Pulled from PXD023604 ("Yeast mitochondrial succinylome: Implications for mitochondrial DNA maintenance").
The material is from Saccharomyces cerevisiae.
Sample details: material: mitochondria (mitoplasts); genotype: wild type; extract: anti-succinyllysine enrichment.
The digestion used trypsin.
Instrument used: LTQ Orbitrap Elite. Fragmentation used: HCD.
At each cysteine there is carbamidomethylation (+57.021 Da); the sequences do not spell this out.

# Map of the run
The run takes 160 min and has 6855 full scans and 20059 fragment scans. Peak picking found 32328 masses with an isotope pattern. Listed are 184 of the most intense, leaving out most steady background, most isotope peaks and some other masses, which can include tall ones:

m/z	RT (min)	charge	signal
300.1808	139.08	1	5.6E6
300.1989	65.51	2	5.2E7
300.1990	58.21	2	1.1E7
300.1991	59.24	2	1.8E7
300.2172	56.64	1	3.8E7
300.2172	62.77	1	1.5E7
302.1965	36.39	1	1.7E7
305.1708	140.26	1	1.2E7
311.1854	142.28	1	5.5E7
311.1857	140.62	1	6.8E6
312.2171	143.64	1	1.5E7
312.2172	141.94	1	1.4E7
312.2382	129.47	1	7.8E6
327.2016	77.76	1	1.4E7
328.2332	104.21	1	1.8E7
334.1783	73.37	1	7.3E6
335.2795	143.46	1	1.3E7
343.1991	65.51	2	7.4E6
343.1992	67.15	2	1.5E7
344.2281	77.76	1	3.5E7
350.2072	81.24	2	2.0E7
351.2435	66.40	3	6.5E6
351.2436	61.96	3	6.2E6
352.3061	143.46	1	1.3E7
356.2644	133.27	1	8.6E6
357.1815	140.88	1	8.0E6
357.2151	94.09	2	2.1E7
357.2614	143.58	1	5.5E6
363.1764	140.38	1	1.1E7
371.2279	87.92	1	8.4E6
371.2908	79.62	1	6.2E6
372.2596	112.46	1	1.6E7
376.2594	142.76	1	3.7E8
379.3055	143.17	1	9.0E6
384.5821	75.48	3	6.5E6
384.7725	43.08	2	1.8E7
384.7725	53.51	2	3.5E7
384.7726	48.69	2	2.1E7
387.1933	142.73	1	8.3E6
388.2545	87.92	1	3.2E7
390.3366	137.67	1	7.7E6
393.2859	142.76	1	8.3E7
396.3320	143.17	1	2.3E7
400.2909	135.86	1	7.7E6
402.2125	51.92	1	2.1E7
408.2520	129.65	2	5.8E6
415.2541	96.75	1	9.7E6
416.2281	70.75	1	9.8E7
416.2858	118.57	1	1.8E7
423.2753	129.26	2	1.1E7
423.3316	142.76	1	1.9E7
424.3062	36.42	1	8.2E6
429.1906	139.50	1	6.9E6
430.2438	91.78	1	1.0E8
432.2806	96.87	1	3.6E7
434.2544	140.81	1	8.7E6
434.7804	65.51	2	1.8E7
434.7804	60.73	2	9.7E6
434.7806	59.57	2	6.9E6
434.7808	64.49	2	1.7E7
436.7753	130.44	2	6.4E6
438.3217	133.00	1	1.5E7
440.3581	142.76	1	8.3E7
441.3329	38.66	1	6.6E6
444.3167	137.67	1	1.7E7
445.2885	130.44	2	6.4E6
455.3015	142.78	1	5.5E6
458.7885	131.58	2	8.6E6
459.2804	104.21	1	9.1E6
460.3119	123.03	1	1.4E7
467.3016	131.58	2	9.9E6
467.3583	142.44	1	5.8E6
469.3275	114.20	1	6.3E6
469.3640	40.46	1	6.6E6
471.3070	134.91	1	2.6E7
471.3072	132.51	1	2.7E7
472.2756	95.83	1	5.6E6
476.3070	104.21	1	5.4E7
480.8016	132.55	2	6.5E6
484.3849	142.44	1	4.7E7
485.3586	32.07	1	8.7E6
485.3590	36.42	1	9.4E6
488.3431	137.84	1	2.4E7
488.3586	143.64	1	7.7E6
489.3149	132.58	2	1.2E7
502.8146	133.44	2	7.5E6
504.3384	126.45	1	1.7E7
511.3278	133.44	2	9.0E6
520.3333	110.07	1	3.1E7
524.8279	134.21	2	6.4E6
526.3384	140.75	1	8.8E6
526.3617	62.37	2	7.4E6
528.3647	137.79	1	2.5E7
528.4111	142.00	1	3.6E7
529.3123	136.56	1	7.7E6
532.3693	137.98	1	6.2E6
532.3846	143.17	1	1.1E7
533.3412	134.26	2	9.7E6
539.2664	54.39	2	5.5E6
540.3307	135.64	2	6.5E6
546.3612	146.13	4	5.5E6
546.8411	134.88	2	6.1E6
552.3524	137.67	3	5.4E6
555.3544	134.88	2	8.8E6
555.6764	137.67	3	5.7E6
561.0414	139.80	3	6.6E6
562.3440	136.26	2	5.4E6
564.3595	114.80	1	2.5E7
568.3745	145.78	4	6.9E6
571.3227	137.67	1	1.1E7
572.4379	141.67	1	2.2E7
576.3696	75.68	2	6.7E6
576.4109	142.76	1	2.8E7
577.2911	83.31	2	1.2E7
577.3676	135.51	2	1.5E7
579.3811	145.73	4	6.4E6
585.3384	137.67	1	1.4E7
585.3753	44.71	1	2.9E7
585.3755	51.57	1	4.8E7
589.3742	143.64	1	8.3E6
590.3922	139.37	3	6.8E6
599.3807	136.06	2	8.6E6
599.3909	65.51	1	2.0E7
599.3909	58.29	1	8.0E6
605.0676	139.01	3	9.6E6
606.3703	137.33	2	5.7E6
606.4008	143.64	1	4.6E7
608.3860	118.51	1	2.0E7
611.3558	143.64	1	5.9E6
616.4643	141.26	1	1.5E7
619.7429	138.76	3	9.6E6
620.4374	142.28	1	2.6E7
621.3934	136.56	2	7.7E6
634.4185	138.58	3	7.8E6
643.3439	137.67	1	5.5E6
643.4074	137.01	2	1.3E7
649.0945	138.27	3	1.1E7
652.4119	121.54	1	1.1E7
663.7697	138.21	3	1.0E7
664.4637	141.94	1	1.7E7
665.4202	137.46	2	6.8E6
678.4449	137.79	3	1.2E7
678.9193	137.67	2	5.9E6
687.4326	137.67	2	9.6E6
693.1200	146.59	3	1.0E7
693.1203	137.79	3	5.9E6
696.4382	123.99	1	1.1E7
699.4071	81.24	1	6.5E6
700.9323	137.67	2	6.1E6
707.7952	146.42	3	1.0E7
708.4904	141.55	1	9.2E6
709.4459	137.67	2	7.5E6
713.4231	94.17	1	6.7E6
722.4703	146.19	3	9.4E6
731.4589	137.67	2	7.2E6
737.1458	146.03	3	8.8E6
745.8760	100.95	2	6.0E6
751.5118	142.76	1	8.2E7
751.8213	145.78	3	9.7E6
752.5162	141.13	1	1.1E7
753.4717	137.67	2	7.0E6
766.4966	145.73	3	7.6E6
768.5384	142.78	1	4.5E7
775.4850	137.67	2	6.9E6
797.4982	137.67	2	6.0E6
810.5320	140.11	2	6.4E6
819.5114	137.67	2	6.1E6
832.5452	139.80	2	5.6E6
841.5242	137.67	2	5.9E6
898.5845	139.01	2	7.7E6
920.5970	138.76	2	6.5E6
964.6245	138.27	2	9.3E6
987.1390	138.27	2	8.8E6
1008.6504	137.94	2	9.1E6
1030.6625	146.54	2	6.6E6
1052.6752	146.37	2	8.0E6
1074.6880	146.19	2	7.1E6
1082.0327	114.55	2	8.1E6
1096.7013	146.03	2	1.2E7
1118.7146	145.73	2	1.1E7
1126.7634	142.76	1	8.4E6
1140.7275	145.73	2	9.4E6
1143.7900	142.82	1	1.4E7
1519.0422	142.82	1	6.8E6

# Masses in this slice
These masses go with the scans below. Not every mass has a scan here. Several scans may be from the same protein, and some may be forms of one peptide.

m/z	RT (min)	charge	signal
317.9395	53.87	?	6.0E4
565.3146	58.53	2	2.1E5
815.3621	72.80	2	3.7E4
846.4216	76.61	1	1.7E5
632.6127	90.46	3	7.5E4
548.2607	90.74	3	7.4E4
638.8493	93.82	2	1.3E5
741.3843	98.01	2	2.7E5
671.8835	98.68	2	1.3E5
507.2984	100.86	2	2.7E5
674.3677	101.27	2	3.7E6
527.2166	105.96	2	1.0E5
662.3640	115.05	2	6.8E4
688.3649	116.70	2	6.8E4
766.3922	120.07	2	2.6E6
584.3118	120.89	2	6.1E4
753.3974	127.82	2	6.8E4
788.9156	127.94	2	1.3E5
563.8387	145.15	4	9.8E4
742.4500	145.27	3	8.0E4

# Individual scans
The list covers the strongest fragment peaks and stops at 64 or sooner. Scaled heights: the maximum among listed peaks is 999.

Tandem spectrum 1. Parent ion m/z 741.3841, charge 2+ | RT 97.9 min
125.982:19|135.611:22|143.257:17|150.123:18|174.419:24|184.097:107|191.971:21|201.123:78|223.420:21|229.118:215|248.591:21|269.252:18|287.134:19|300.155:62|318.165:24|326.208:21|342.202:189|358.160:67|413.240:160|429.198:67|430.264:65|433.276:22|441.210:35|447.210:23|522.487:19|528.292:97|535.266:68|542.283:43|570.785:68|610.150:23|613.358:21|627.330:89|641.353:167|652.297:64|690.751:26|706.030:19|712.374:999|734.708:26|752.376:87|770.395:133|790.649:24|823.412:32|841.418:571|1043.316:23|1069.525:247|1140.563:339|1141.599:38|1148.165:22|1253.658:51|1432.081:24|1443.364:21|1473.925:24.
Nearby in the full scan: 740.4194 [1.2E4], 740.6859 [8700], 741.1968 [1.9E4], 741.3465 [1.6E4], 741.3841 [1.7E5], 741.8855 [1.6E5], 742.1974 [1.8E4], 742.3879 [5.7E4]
ID: DLLAK(succ)EPSPANAR - fairly high
What each peak is: y5 528.292, y7 712.374, y8 841.418, y9 1069.525, y9++ 535.266, y10 1140.563, y10++ 570.785, y11 1253.658, y11++ 627.330, b2 229.118, b3 342.202, b4 413.240, b5 641.353, b6 770.395, y8-H2O 823.412, b6-H2O 752.376, a2 201.123, a5 613.358, internal-AK(succ) 300.155, internal-K(succ)E 358.160, internal-AK(succ)E 429.198, internal-LAK(succ)E 542.283

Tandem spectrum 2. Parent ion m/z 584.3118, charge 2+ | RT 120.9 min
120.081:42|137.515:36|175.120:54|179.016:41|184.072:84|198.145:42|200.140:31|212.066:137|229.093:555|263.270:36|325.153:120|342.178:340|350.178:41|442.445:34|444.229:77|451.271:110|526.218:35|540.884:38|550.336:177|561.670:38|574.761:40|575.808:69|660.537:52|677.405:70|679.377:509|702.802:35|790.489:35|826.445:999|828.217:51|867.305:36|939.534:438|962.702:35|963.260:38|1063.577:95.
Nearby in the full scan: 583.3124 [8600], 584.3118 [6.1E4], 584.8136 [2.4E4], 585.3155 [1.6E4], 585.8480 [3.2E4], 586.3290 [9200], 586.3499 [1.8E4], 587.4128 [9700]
ID: NNLFEVYLR - high
What each peak is: y1 175.120, y3 451.271, y4 550.336, y5 679.377, y6 826.445, y7 939.534, b2 229.093, b3 342.178, b2-NH3 212.066, b3-NH3 325.153, prec-NH3++ 575.808, immonium F 120.081

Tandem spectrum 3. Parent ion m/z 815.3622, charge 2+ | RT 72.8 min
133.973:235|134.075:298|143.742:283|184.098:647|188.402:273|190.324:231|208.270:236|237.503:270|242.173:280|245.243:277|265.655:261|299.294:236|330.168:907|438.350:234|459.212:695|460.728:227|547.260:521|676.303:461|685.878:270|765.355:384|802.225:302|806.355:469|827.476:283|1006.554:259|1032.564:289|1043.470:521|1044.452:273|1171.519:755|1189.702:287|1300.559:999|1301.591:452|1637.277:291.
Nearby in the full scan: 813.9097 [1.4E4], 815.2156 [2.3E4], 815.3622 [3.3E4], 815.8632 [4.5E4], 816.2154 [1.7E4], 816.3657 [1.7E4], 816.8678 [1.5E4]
ID: TK(succ)EQGYFEGNNSR - fairly high
What each peak is: y5 547.260, y6 676.303, y9 1043.470, y10 1171.519, y11 1300.559, b2 330.168, b3 459.212, prec-H2O++ 806.355

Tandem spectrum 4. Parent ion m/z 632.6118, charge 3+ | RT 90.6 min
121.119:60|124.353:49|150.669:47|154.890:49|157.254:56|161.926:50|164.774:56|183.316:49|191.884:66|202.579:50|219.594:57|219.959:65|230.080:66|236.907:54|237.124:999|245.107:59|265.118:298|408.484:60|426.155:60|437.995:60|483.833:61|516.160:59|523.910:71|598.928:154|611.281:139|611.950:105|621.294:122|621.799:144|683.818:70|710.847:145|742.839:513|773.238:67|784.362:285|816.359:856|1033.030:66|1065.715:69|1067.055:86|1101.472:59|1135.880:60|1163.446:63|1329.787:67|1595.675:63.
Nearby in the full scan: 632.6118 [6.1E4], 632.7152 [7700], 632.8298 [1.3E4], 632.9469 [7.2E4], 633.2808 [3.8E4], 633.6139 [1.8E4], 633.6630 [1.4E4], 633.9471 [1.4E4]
ID: TYM(ox)GWWGHM(ox)GGPKQK(succ) - low
What each peak is: y10++ 621.294, y12++ 742.839, y13++ 816.359, y14+++ 598.928, b2 265.118, y13-CH4SO++ 784.362, a2 237.124, prec-CH4SO+++ 611.281, y10++ isotope 621.799

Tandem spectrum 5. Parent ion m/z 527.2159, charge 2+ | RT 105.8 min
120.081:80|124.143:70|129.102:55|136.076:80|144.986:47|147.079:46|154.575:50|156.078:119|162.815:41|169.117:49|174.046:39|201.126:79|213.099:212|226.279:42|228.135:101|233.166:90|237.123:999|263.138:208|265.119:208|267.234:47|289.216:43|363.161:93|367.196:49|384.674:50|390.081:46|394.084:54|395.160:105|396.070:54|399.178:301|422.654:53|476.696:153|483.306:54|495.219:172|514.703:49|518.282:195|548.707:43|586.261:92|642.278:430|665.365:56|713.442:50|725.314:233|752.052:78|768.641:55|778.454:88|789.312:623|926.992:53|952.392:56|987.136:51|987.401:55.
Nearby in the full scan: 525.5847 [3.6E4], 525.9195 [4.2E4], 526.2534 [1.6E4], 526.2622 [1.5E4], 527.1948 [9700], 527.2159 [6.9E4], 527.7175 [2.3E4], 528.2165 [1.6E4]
ID: TYM(ox)GWWGH - high
What each peak is: y1 156.078, y2 213.099, y3 399.178, y5 642.278, y6 789.312, y6++ 395.160, y7 952.392, y7++ 476.696, b2 265.119, y6-CH4SO 725.314, y6-CH4SO++ 363.161, a2 237.123, prec-CH4SO++ 495.219, immonium Y 136.076

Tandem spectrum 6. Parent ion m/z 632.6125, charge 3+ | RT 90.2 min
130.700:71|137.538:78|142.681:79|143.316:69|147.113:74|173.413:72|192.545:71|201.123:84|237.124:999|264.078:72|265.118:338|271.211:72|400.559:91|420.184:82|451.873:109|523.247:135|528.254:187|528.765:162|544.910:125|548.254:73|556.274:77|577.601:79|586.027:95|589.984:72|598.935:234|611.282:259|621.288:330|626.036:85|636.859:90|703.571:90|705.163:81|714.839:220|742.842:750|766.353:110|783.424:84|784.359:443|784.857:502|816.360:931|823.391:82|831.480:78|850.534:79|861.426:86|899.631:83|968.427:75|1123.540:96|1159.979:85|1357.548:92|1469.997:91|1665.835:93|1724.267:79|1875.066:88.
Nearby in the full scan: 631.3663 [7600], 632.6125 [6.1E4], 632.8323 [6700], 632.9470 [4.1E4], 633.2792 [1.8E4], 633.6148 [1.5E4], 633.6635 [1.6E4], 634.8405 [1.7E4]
ID: TYM(ox)GWWGHM(ox)GGPK(succ)QK - low; or TYM(ox)GWWGHM(ox)GGPKQK(succ) - very low
What each peak is, assuming the first: y1 147.113, y7 861.426, y9++ 528.254, y10++ 621.288, y12++ 742.842, y13++ 816.360, b2 265.118, y13-CH4SO++ 784.359, a2 237.124, prec-CH4SO+++ 611.282, y13-CH4SO++ isotope 784.857

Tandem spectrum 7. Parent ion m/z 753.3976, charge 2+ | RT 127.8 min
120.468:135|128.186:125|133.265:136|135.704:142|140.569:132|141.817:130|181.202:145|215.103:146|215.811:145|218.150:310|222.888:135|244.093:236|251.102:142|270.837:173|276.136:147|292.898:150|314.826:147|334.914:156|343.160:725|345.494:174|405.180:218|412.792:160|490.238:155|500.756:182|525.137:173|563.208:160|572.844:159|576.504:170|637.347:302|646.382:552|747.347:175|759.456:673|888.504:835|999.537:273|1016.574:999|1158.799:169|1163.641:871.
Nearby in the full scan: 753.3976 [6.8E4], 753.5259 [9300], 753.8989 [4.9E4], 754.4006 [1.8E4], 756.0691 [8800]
ID: VDQFQELSDLLAK - high
What each peak is: y2 218.150, y6 646.382, y7 759.456, y8 888.504, y9 1016.574, y10 1163.641, b2 215.103, b3 343.160, b4 490.238, y9-NH3 999.537, y11-H2O++ 637.347, internal-DQ 244.093, internal-QF 276.136, internal-FQE 405.180

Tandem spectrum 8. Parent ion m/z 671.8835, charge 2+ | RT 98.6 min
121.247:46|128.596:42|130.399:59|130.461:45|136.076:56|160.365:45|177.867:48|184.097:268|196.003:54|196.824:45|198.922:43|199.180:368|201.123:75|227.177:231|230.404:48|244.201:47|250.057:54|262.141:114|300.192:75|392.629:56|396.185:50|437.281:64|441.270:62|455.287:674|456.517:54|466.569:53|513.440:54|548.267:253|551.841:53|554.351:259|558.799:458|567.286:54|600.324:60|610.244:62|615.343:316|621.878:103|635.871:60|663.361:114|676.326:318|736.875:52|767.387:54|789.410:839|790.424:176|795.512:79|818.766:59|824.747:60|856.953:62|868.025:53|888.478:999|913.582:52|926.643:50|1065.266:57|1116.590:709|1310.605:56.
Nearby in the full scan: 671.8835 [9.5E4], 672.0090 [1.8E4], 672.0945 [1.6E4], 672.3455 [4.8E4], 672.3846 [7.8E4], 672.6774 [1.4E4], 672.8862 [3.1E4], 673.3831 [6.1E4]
ID: LLK(succ)VLQSAQDK - high
What each peak is: y2 262.141, y5 548.267, y6 676.326, y7 789.410, y8 888.478, y9 1116.590, y9++ 558.799, y10++ 615.343, b2 227.177, b3 455.287, b4 554.351, b3-H2O 437.281, a2 199.180, internal-LK(succ)V 441.270

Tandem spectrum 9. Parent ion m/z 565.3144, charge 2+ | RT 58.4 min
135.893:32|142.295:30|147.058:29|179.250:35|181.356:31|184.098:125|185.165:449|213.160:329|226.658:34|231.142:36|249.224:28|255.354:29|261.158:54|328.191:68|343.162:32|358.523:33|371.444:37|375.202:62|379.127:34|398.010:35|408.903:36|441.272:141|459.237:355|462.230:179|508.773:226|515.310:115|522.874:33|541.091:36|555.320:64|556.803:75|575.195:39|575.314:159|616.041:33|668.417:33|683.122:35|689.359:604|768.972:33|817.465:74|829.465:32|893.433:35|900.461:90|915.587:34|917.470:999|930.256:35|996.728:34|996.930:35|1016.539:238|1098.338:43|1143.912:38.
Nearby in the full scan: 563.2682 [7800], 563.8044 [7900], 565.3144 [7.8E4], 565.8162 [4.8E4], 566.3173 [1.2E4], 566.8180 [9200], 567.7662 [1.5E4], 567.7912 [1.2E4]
ID: IVK(succ)NLSNGGK - fairly high
What each peak is: y3 261.158, y4 375.202, y5 462.230, y6 575.314, y7 689.359, y8 917.470, y8++ 459.237, y9 1016.539, y9++ 508.773, b2 213.160, b3 441.272, b4 555.320, a2 185.165, prec-NH3++ 556.803, internal-K(succ)N 343.162

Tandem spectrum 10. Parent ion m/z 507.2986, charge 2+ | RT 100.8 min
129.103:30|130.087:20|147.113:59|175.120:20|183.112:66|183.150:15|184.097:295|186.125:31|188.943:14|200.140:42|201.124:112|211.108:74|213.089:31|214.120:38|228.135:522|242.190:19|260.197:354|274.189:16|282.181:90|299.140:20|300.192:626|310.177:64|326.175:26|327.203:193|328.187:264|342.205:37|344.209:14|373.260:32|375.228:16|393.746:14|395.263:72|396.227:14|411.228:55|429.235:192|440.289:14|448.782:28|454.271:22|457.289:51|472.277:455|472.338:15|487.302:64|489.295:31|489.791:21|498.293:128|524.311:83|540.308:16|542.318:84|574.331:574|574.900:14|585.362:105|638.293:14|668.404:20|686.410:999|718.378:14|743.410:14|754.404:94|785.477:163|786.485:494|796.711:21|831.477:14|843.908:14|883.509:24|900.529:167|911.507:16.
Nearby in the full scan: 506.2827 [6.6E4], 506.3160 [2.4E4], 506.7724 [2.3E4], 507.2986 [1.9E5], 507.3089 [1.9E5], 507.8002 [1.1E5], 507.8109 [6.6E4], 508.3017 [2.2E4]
ID: K(succ)VTLPDLK - fairly high
What each peak is: y1 147.113, y2 260.197, y3 375.228, y4 472.277, y5 585.362, y6 686.410, y7 785.477, b2 328.187, b3 429.235, b4 542.318, b6 754.404, y1-H2O 129.103, y1-NH3 130.087, y4-H2O 454.271, y6-H2O 668.404, b2-H2O 310.177, b3-H2O 411.228, b4-H2O 524.311, a1 201.124, a2 300.192, prec-H2O++ 498.293, internal-PD 213.089

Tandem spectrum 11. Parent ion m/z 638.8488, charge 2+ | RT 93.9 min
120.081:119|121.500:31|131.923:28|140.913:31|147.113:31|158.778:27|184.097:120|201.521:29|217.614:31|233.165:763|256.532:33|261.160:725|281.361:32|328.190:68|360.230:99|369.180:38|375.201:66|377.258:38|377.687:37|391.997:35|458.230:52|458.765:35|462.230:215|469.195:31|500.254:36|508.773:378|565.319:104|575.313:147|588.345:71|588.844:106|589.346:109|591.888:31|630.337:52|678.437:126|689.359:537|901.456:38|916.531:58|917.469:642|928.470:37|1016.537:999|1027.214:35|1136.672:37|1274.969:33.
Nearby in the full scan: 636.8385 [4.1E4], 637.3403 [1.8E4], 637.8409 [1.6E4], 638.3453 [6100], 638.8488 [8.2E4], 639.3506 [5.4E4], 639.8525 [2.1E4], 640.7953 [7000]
Relative to scan 9, the neutral mass is about 147.07 Da heavier. The peaks in common include scan 9's y4, y5, y6, y7 and y8. Shifted by that mass: scan 9's b2 to 360.230 (b3 here), b3 to 588.345 (b4 here).
ID: FIVK(succ)NLSNGGK - fairly high
What each peak is: y1 147.113, y4 375.201, y5 462.230, y6 575.313, y7 689.359, y8 917.469, y10++ 565.319, b2 261.160, b3 360.230, b4 588.345, b8 1016.537, b8++ 508.773, b8-NH3++ 500.254, a2 233.165, prec-NH3++ 630.337, internal-VK(succ) 328.190, immonium F 120.081

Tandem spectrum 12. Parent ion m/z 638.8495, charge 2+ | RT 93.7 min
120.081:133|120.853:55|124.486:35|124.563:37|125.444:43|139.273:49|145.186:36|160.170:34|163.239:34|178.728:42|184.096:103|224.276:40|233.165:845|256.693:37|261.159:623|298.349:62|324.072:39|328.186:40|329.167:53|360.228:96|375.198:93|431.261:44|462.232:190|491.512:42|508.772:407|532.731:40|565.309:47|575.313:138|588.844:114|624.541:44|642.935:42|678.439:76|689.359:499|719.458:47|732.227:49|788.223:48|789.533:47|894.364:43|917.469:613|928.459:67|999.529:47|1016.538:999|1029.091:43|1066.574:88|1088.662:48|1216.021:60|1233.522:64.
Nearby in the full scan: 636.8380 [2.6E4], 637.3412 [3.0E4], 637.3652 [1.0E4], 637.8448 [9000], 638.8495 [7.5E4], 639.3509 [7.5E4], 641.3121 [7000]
Same precursor as scan 11 and at about the same time. Shared peaks include scan 11's b8, b8++, y4, y5, y6, y7, y8 and y10++.
ID: FIVK(succ)NLSNGGK - fairly high
What each peak is: y4 375.198, y5 462.232, y6 575.313, y7 689.359, y8 917.469, y10++ 565.309, b2 261.159, b3 360.228, b8 1016.538, b8++ 508.772, a2 233.165, internal-VK(succ) 328.186, immonium F 120.081

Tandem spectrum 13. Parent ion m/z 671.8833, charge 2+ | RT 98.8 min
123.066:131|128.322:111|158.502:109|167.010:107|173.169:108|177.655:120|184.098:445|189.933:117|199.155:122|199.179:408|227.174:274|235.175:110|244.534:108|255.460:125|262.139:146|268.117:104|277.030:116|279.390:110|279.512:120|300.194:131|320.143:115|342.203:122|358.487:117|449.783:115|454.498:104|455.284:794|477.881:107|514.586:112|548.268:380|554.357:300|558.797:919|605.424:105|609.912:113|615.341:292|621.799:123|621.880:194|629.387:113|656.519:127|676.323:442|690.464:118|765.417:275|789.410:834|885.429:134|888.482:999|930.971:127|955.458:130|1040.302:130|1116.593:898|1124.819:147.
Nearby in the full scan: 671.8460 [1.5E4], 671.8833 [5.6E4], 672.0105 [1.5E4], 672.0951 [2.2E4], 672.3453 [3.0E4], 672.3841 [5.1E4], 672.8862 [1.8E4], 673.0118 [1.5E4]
Same precursor as scan 8 and at about the same time. The peaks in common include that scan's y2, y5, y6, y7, y8, y9, y9++ and y10++.
ID: LLK(succ)VLQSAQDK - high
What each peak is: y2 262.139, y5 548.268, y6 676.323, y7 789.410, y8 888.482, y9 1116.593, y9++ 558.797, y10++ 615.341, b2 227.174, b3 455.284, b4 554.357, a2 199.179, internal-LK(succ) 342.203

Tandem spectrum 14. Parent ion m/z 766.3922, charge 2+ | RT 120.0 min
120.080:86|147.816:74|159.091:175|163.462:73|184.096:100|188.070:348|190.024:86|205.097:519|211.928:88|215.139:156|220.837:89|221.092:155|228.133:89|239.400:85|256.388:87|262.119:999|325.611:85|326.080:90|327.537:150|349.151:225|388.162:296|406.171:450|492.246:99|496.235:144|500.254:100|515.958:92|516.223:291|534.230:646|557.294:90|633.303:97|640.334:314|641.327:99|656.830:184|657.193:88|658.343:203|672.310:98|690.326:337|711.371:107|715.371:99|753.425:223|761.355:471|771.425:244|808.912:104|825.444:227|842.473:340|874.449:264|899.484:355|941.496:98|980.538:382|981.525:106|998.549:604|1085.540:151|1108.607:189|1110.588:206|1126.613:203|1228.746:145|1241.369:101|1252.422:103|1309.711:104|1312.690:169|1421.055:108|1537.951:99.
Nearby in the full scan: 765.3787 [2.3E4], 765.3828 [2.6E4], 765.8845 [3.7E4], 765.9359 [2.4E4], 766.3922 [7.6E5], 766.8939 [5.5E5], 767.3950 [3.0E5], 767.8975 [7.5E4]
ID: LTNTK(succ)LAGVQGSGW - fairly high
What each peak is: y1 205.097, y2 262.119, y3 349.151, y4 406.171, y5 534.230, y6 633.303, y7 690.326, y8 761.355, y9 874.449, b2 215.139, b5 658.343, b6 771.425, b7 842.473, b8 899.484, b9 998.549, b10 1126.613, y4-H2O 388.162, y5-H2O 516.223, y7-H2O 672.310, y10-NH3 1085.540, b5-H2O 640.334, b6-H2O 753.425, b7-NH3 825.444, b9-H2O 980.538, b9-NH3 981.525, b10-H2O 1108.607, internal-VQ 228.133, internal-NTK(succ)L 557.294, immonium W 159.091

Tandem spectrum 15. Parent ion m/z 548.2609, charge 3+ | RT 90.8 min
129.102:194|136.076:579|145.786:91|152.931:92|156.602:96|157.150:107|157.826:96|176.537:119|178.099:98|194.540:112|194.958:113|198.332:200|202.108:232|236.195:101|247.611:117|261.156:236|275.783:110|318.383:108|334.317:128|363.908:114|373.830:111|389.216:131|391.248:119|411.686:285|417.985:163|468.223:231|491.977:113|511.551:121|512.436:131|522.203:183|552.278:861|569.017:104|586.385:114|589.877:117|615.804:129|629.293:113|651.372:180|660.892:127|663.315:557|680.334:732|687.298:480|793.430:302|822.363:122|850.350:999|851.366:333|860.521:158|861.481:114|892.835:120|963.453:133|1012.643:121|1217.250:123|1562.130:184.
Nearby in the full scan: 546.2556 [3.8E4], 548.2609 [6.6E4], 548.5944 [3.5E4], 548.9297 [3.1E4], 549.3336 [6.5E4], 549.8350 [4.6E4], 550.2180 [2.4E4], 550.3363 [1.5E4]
ID: WEHAYYLQYQNK - high
What each peak is: y2 261.156, y3 389.216, y4 552.278, y5 680.334, y6 793.430, b5 687.298, b6 850.350, b7 963.453, y1-H2O 129.102, y5-NH3 663.315, a6 822.363, immonium Y 136.076

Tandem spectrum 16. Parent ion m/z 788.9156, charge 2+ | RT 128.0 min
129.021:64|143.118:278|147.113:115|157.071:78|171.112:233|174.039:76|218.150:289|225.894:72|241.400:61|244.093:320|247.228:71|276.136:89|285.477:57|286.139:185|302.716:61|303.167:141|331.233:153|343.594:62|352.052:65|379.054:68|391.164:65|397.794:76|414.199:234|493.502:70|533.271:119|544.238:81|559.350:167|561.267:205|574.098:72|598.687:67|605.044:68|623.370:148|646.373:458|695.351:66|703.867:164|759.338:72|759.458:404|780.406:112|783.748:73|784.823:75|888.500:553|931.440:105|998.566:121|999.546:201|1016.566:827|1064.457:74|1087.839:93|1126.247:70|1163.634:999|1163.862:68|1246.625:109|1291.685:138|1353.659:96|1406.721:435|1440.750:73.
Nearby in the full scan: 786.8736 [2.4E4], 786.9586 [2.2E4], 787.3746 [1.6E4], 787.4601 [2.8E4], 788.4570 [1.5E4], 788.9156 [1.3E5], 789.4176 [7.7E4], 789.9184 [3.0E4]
Against scan 7, this peptide measures about 71.04 Da heavier. Shared peaks include that scan's y2, y6, y7, y8, y9 and y10. Shifted by that mass: scan 7's b2 to 286.139 (b3 here), b3 to 414.199 (b4 here), b4 to 561.267 (b5 here).
ID: AVDQFQELSDLLAK - high
What each peak is: y1 147.113, y2 218.150, y3 331.233, y5 559.350, y6 646.373, y7 759.458, y8 888.500, y9 1016.566, y10 1163.634, y11 1291.685, y12 1406.721, y12++ 703.867, b2 171.112, b3 286.139, b4 414.199, b5 561.267, b8 931.440, y9-H2O 998.566, y9-NH3 999.546, y12-NH3++ 695.351, b5-NH3 544.238, a2 143.118, a5 533.271, prec-NH3++ 780.406, internal-DQ 244.093, internal-QF 276.136, internal-DQF 391.164

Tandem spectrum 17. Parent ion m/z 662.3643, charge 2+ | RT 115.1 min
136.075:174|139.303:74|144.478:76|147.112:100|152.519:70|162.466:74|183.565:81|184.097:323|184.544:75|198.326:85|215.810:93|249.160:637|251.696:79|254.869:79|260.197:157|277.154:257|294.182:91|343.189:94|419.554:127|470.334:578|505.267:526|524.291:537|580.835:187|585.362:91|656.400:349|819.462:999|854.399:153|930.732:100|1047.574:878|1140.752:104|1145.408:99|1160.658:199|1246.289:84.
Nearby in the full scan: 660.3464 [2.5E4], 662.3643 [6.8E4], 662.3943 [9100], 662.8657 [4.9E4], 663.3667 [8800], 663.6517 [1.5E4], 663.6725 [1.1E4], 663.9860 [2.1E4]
ID: YLK(succ)YADPLLK - fairly high
What each peak is: y1 147.112, y2 260.197, y4 470.334, y5 585.362, y6 656.400, y7 819.462, y8 1047.574, y8++ 524.291, y9 1160.658, y9++ 580.835, b2 277.154, b3 505.267, b6 854.399, a2 249.160, immonium Y 136.075

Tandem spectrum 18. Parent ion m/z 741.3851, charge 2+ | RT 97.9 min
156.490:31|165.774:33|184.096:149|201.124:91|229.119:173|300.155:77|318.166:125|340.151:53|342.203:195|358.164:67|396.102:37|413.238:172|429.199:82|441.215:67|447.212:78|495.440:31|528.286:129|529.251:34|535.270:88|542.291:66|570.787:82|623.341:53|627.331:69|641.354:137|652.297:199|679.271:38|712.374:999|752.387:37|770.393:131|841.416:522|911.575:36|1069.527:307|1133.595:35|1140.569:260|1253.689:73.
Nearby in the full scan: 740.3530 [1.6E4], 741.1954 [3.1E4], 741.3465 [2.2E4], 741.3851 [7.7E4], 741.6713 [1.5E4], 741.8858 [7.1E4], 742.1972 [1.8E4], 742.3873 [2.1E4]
The same precursor as scan 1 and at about the same time. Recurring here: that scan's y5, y7, y8, y9, y9++, y10, y10++ and y11++.
ID: DLLAK(succ)EPSPANAR - fairly high
What each peak is: y5 528.286, y7 712.374, y8 841.416, y9 1069.527, y9++ 535.270, y10 1140.569, y10++ 570.787, y11++ 627.331, b2 229.119, b3 342.203, b4 413.238, b5 641.354, b6 770.393, b5-H2O 623.341, b6-H2O 752.387, a2 201.124, internal-AK(succ) 300.155, internal-K(succ)E-H2O 340.151, internal-K(succ)E 358.164, internal-AK(succ)E 429.199

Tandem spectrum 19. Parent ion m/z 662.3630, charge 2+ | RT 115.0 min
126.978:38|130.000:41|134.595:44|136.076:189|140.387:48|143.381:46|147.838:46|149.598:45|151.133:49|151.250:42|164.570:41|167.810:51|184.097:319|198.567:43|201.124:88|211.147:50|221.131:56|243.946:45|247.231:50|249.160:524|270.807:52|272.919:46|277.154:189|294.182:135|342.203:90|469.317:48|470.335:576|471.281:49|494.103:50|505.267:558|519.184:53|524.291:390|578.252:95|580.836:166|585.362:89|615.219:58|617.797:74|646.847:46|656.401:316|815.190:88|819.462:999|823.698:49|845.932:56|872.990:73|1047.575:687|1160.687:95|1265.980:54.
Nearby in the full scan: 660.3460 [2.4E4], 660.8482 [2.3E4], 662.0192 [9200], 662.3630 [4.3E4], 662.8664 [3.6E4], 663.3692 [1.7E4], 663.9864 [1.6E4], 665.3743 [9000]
The same precursor as scan 17 and at about the same time. Recurring here: scan 17's b3, y4, y5, y6, y7, y8, y8++ and y9++.
ID: YLK(succ)YADPLLK - fairly high
What each peak is: y4 470.335, y5 585.362, y6 656.401, y7 819.462, y8 1047.575, y8++ 524.291, y9++ 580.836, b2 277.154, b3 505.267, a2 249.160, internal-LK(succ) 342.203, immonium Y 136.076

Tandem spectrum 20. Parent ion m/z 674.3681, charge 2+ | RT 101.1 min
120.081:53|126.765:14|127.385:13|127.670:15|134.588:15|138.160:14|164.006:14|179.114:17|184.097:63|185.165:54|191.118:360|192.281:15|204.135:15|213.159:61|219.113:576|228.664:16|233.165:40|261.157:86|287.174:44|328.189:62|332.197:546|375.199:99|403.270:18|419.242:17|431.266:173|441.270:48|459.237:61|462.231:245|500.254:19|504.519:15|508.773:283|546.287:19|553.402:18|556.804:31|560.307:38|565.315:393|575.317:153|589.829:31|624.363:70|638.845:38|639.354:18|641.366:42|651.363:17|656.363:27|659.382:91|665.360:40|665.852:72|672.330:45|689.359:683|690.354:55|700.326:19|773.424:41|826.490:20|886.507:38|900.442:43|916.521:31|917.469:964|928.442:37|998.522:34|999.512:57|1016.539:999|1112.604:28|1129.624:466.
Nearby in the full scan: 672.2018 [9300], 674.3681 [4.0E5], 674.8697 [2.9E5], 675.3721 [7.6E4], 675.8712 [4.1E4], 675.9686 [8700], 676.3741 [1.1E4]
Relative to scan 12, the neutral mass is about 71.04 Da heavier. Recurring here: scan 12's y4, y5, y6, y7, y8 and y10++. Moved by the same mass: that scan's b2 to 332.197 (b3 here), b3 to 431.266 (b4 here).
ID: AFIVK(succ)NLSNGGK - fairly high
What each peak is: y2 204.135, y3 261.157, y4 375.199, y5 462.231, y6 575.317, y7 689.359, y8 917.469, y8++ 459.237, y9 1016.539, y9++ 508.773, y10 1129.624, y10++ 565.315, y11++ 638.845, b2 219.113, b3 332.197, b4 431.266, b5 659.382, b6 773.424, b7 886.507, y7-NH3 672.330, y8-NH3 900.442, y9-H2O 998.522, y9-NH3 999.512, y10-NH3 1112.604, y10-NH3++ 556.804, b5-H2O 641.366, a2 191.118, a4 403.270, prec-H2O++ 665.360, prec-NH3++ 665.852, internal-IV-CO 185.165, internal-IV 213.159, internal-VK(succ) 328.189, internal-IVK(succ) 441.270, immonium F 120.081

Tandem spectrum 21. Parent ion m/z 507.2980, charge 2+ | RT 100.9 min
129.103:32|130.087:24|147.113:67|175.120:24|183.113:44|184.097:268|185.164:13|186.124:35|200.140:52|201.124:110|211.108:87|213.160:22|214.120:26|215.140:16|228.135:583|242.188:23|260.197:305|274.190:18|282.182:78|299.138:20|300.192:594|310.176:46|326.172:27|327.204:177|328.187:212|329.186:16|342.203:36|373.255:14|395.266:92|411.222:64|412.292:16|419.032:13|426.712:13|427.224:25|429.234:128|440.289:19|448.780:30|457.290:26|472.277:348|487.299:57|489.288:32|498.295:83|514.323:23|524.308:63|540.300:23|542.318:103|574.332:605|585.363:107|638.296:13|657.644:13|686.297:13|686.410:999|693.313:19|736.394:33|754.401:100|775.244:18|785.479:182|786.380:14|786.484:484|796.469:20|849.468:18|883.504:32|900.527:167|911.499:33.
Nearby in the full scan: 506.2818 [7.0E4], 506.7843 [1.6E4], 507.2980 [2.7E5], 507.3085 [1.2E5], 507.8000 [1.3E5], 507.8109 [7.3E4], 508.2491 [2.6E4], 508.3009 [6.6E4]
Same precursor as scan 10 and at about the same time. Recurring here: that scan's b4, b6, y1, y2, y4, y5, y6 and y7.
ID: K(succ)VTLPDLK - fairly high
What each peak is: y1 147.113, y2 260.197, y4 472.277, y5 585.363, y6 686.410, y7 785.479, b2 328.187, b3 429.234, b4 542.318, b6 754.401, y1-H2O 129.103, y1-NH3 130.087, y2-H2O 242.188, b2-H2O 310.176, b3-H2O 411.222, b4-H2O 524.308, b6-H2O 736.394, b7-H2O 849.468, a1 201.124, a2 300.192, a4 514.323, prec-H2O++ 498.295, internal-TL 215.140, internal-LPD 326.172

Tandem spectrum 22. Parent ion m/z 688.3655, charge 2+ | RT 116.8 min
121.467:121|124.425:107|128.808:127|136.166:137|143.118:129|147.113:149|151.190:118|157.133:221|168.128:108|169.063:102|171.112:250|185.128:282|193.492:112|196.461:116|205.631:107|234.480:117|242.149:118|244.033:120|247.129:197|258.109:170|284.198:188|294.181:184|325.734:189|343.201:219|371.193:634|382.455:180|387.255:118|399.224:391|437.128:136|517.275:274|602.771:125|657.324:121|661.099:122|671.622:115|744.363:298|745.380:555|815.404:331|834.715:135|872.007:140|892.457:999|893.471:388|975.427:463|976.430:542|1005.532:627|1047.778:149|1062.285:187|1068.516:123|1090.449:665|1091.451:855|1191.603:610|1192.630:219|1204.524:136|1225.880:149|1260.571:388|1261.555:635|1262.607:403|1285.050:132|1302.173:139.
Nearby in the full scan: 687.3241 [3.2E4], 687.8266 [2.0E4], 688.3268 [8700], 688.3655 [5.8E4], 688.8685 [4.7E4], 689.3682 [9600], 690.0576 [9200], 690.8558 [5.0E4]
ID: LAGEIFDLK(succ)NR - high
What each peak is: y3 517.275, y5 745.380, y6 892.457, y7 1005.532, y9 1191.603, b2 185.128, b3 242.149, b4 371.193, a2 157.133, internal-AGE 258.109

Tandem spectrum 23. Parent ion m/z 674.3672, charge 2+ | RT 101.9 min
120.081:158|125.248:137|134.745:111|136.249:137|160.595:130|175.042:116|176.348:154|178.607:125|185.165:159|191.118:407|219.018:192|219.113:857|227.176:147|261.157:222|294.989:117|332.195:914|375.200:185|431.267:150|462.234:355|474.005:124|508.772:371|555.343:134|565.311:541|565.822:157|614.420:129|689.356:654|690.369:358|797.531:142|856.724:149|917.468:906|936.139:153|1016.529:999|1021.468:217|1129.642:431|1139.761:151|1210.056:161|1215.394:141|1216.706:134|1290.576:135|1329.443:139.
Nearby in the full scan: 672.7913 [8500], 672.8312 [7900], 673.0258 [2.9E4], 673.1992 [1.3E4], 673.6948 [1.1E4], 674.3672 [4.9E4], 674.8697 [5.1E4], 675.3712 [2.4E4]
Same precursor as scan 20. The peaks in common include that scan's y4, y5, y7, y8, y9, y9++, y10 and y10++.
ID: AFIVK(succ)NLSNGGK - fairly high
What each peak is: y3 261.157, y4 375.200, y5 462.234, y7 689.356, y8 917.468, y9 1016.529, y9++ 508.772, y10 1129.642, y10++ 565.311, b2 219.113, b3 332.195, b4 431.267, a2 191.118, immonium F 120.081

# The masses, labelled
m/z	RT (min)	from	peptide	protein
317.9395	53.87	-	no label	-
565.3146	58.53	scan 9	IVK(succ)NLSNGGK	SOD2
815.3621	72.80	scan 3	TK(succ)EQGYFEGNNSR	YTA12
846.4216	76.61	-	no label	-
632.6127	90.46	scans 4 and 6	TYM(ox)GWWGHM(ox)GGPKQK(succ) (uncertain)	QCR8, if the peptide is right
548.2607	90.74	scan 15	WEHAYYLQYQNK	SOD2
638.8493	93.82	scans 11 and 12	FIVK(succ)NLSNGGK	SOD2
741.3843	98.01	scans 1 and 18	DLLAK(succ)EPSPANAR	SOD2
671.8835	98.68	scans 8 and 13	LLK(succ)VLQSAQDK	MRPL11
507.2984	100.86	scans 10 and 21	K(succ)VTLPDLK	SOD2
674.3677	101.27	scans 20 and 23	AFIVK(succ)NLSNGGK	SOD2
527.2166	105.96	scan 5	TYM(ox)GWWGH	QCR8
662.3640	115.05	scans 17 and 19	YLK(succ)YADPLLK	YTA12
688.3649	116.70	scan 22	LAGEIFDLK(succ)NR	YTA12
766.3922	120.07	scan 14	LTNTK(succ)LAGVQGSGW	SOD2
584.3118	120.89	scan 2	NNLFEVYLR	MRPL11
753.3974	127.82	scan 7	VDQFQELSDLLAK	SOD2
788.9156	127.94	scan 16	AVDQFQELSDLLAK	SOD2
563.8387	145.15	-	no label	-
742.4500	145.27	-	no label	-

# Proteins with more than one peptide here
- Scans 1, 7, 9, 10, 11, 12, 14, 15, 16, 18, 20, 21 and 23: 9 peptides of Superoxide dismutase [Mn], mitochondrial (SOD2, P00447). These scans cover residues 27-34, 67-88, 146-171 and 196-207 of its 233 residues.
- Scans 2, 8 and 13: 2 peptides of Large ribosomal subunit protein uL10m (MRPL11, P36521). These scans cover residues 99-107 and 153-163 of its 249 residues.
- Scans 3, 17, 19 and 22: 3 peptides of Mitochondrial inner membrane m-AAA protease component YTA12 (YTA12, P40341). These scans cover residues 140-152, 537-547 and 623-632 of its 825 residues.
- Scans 5 and 6: 2 peptides of Cytochrome b-c1 complex subunit 8, mitochondrial (QCR8, P08525). These scans cover residues 8-22 of its 94 residues. Scan 4 may belong here too.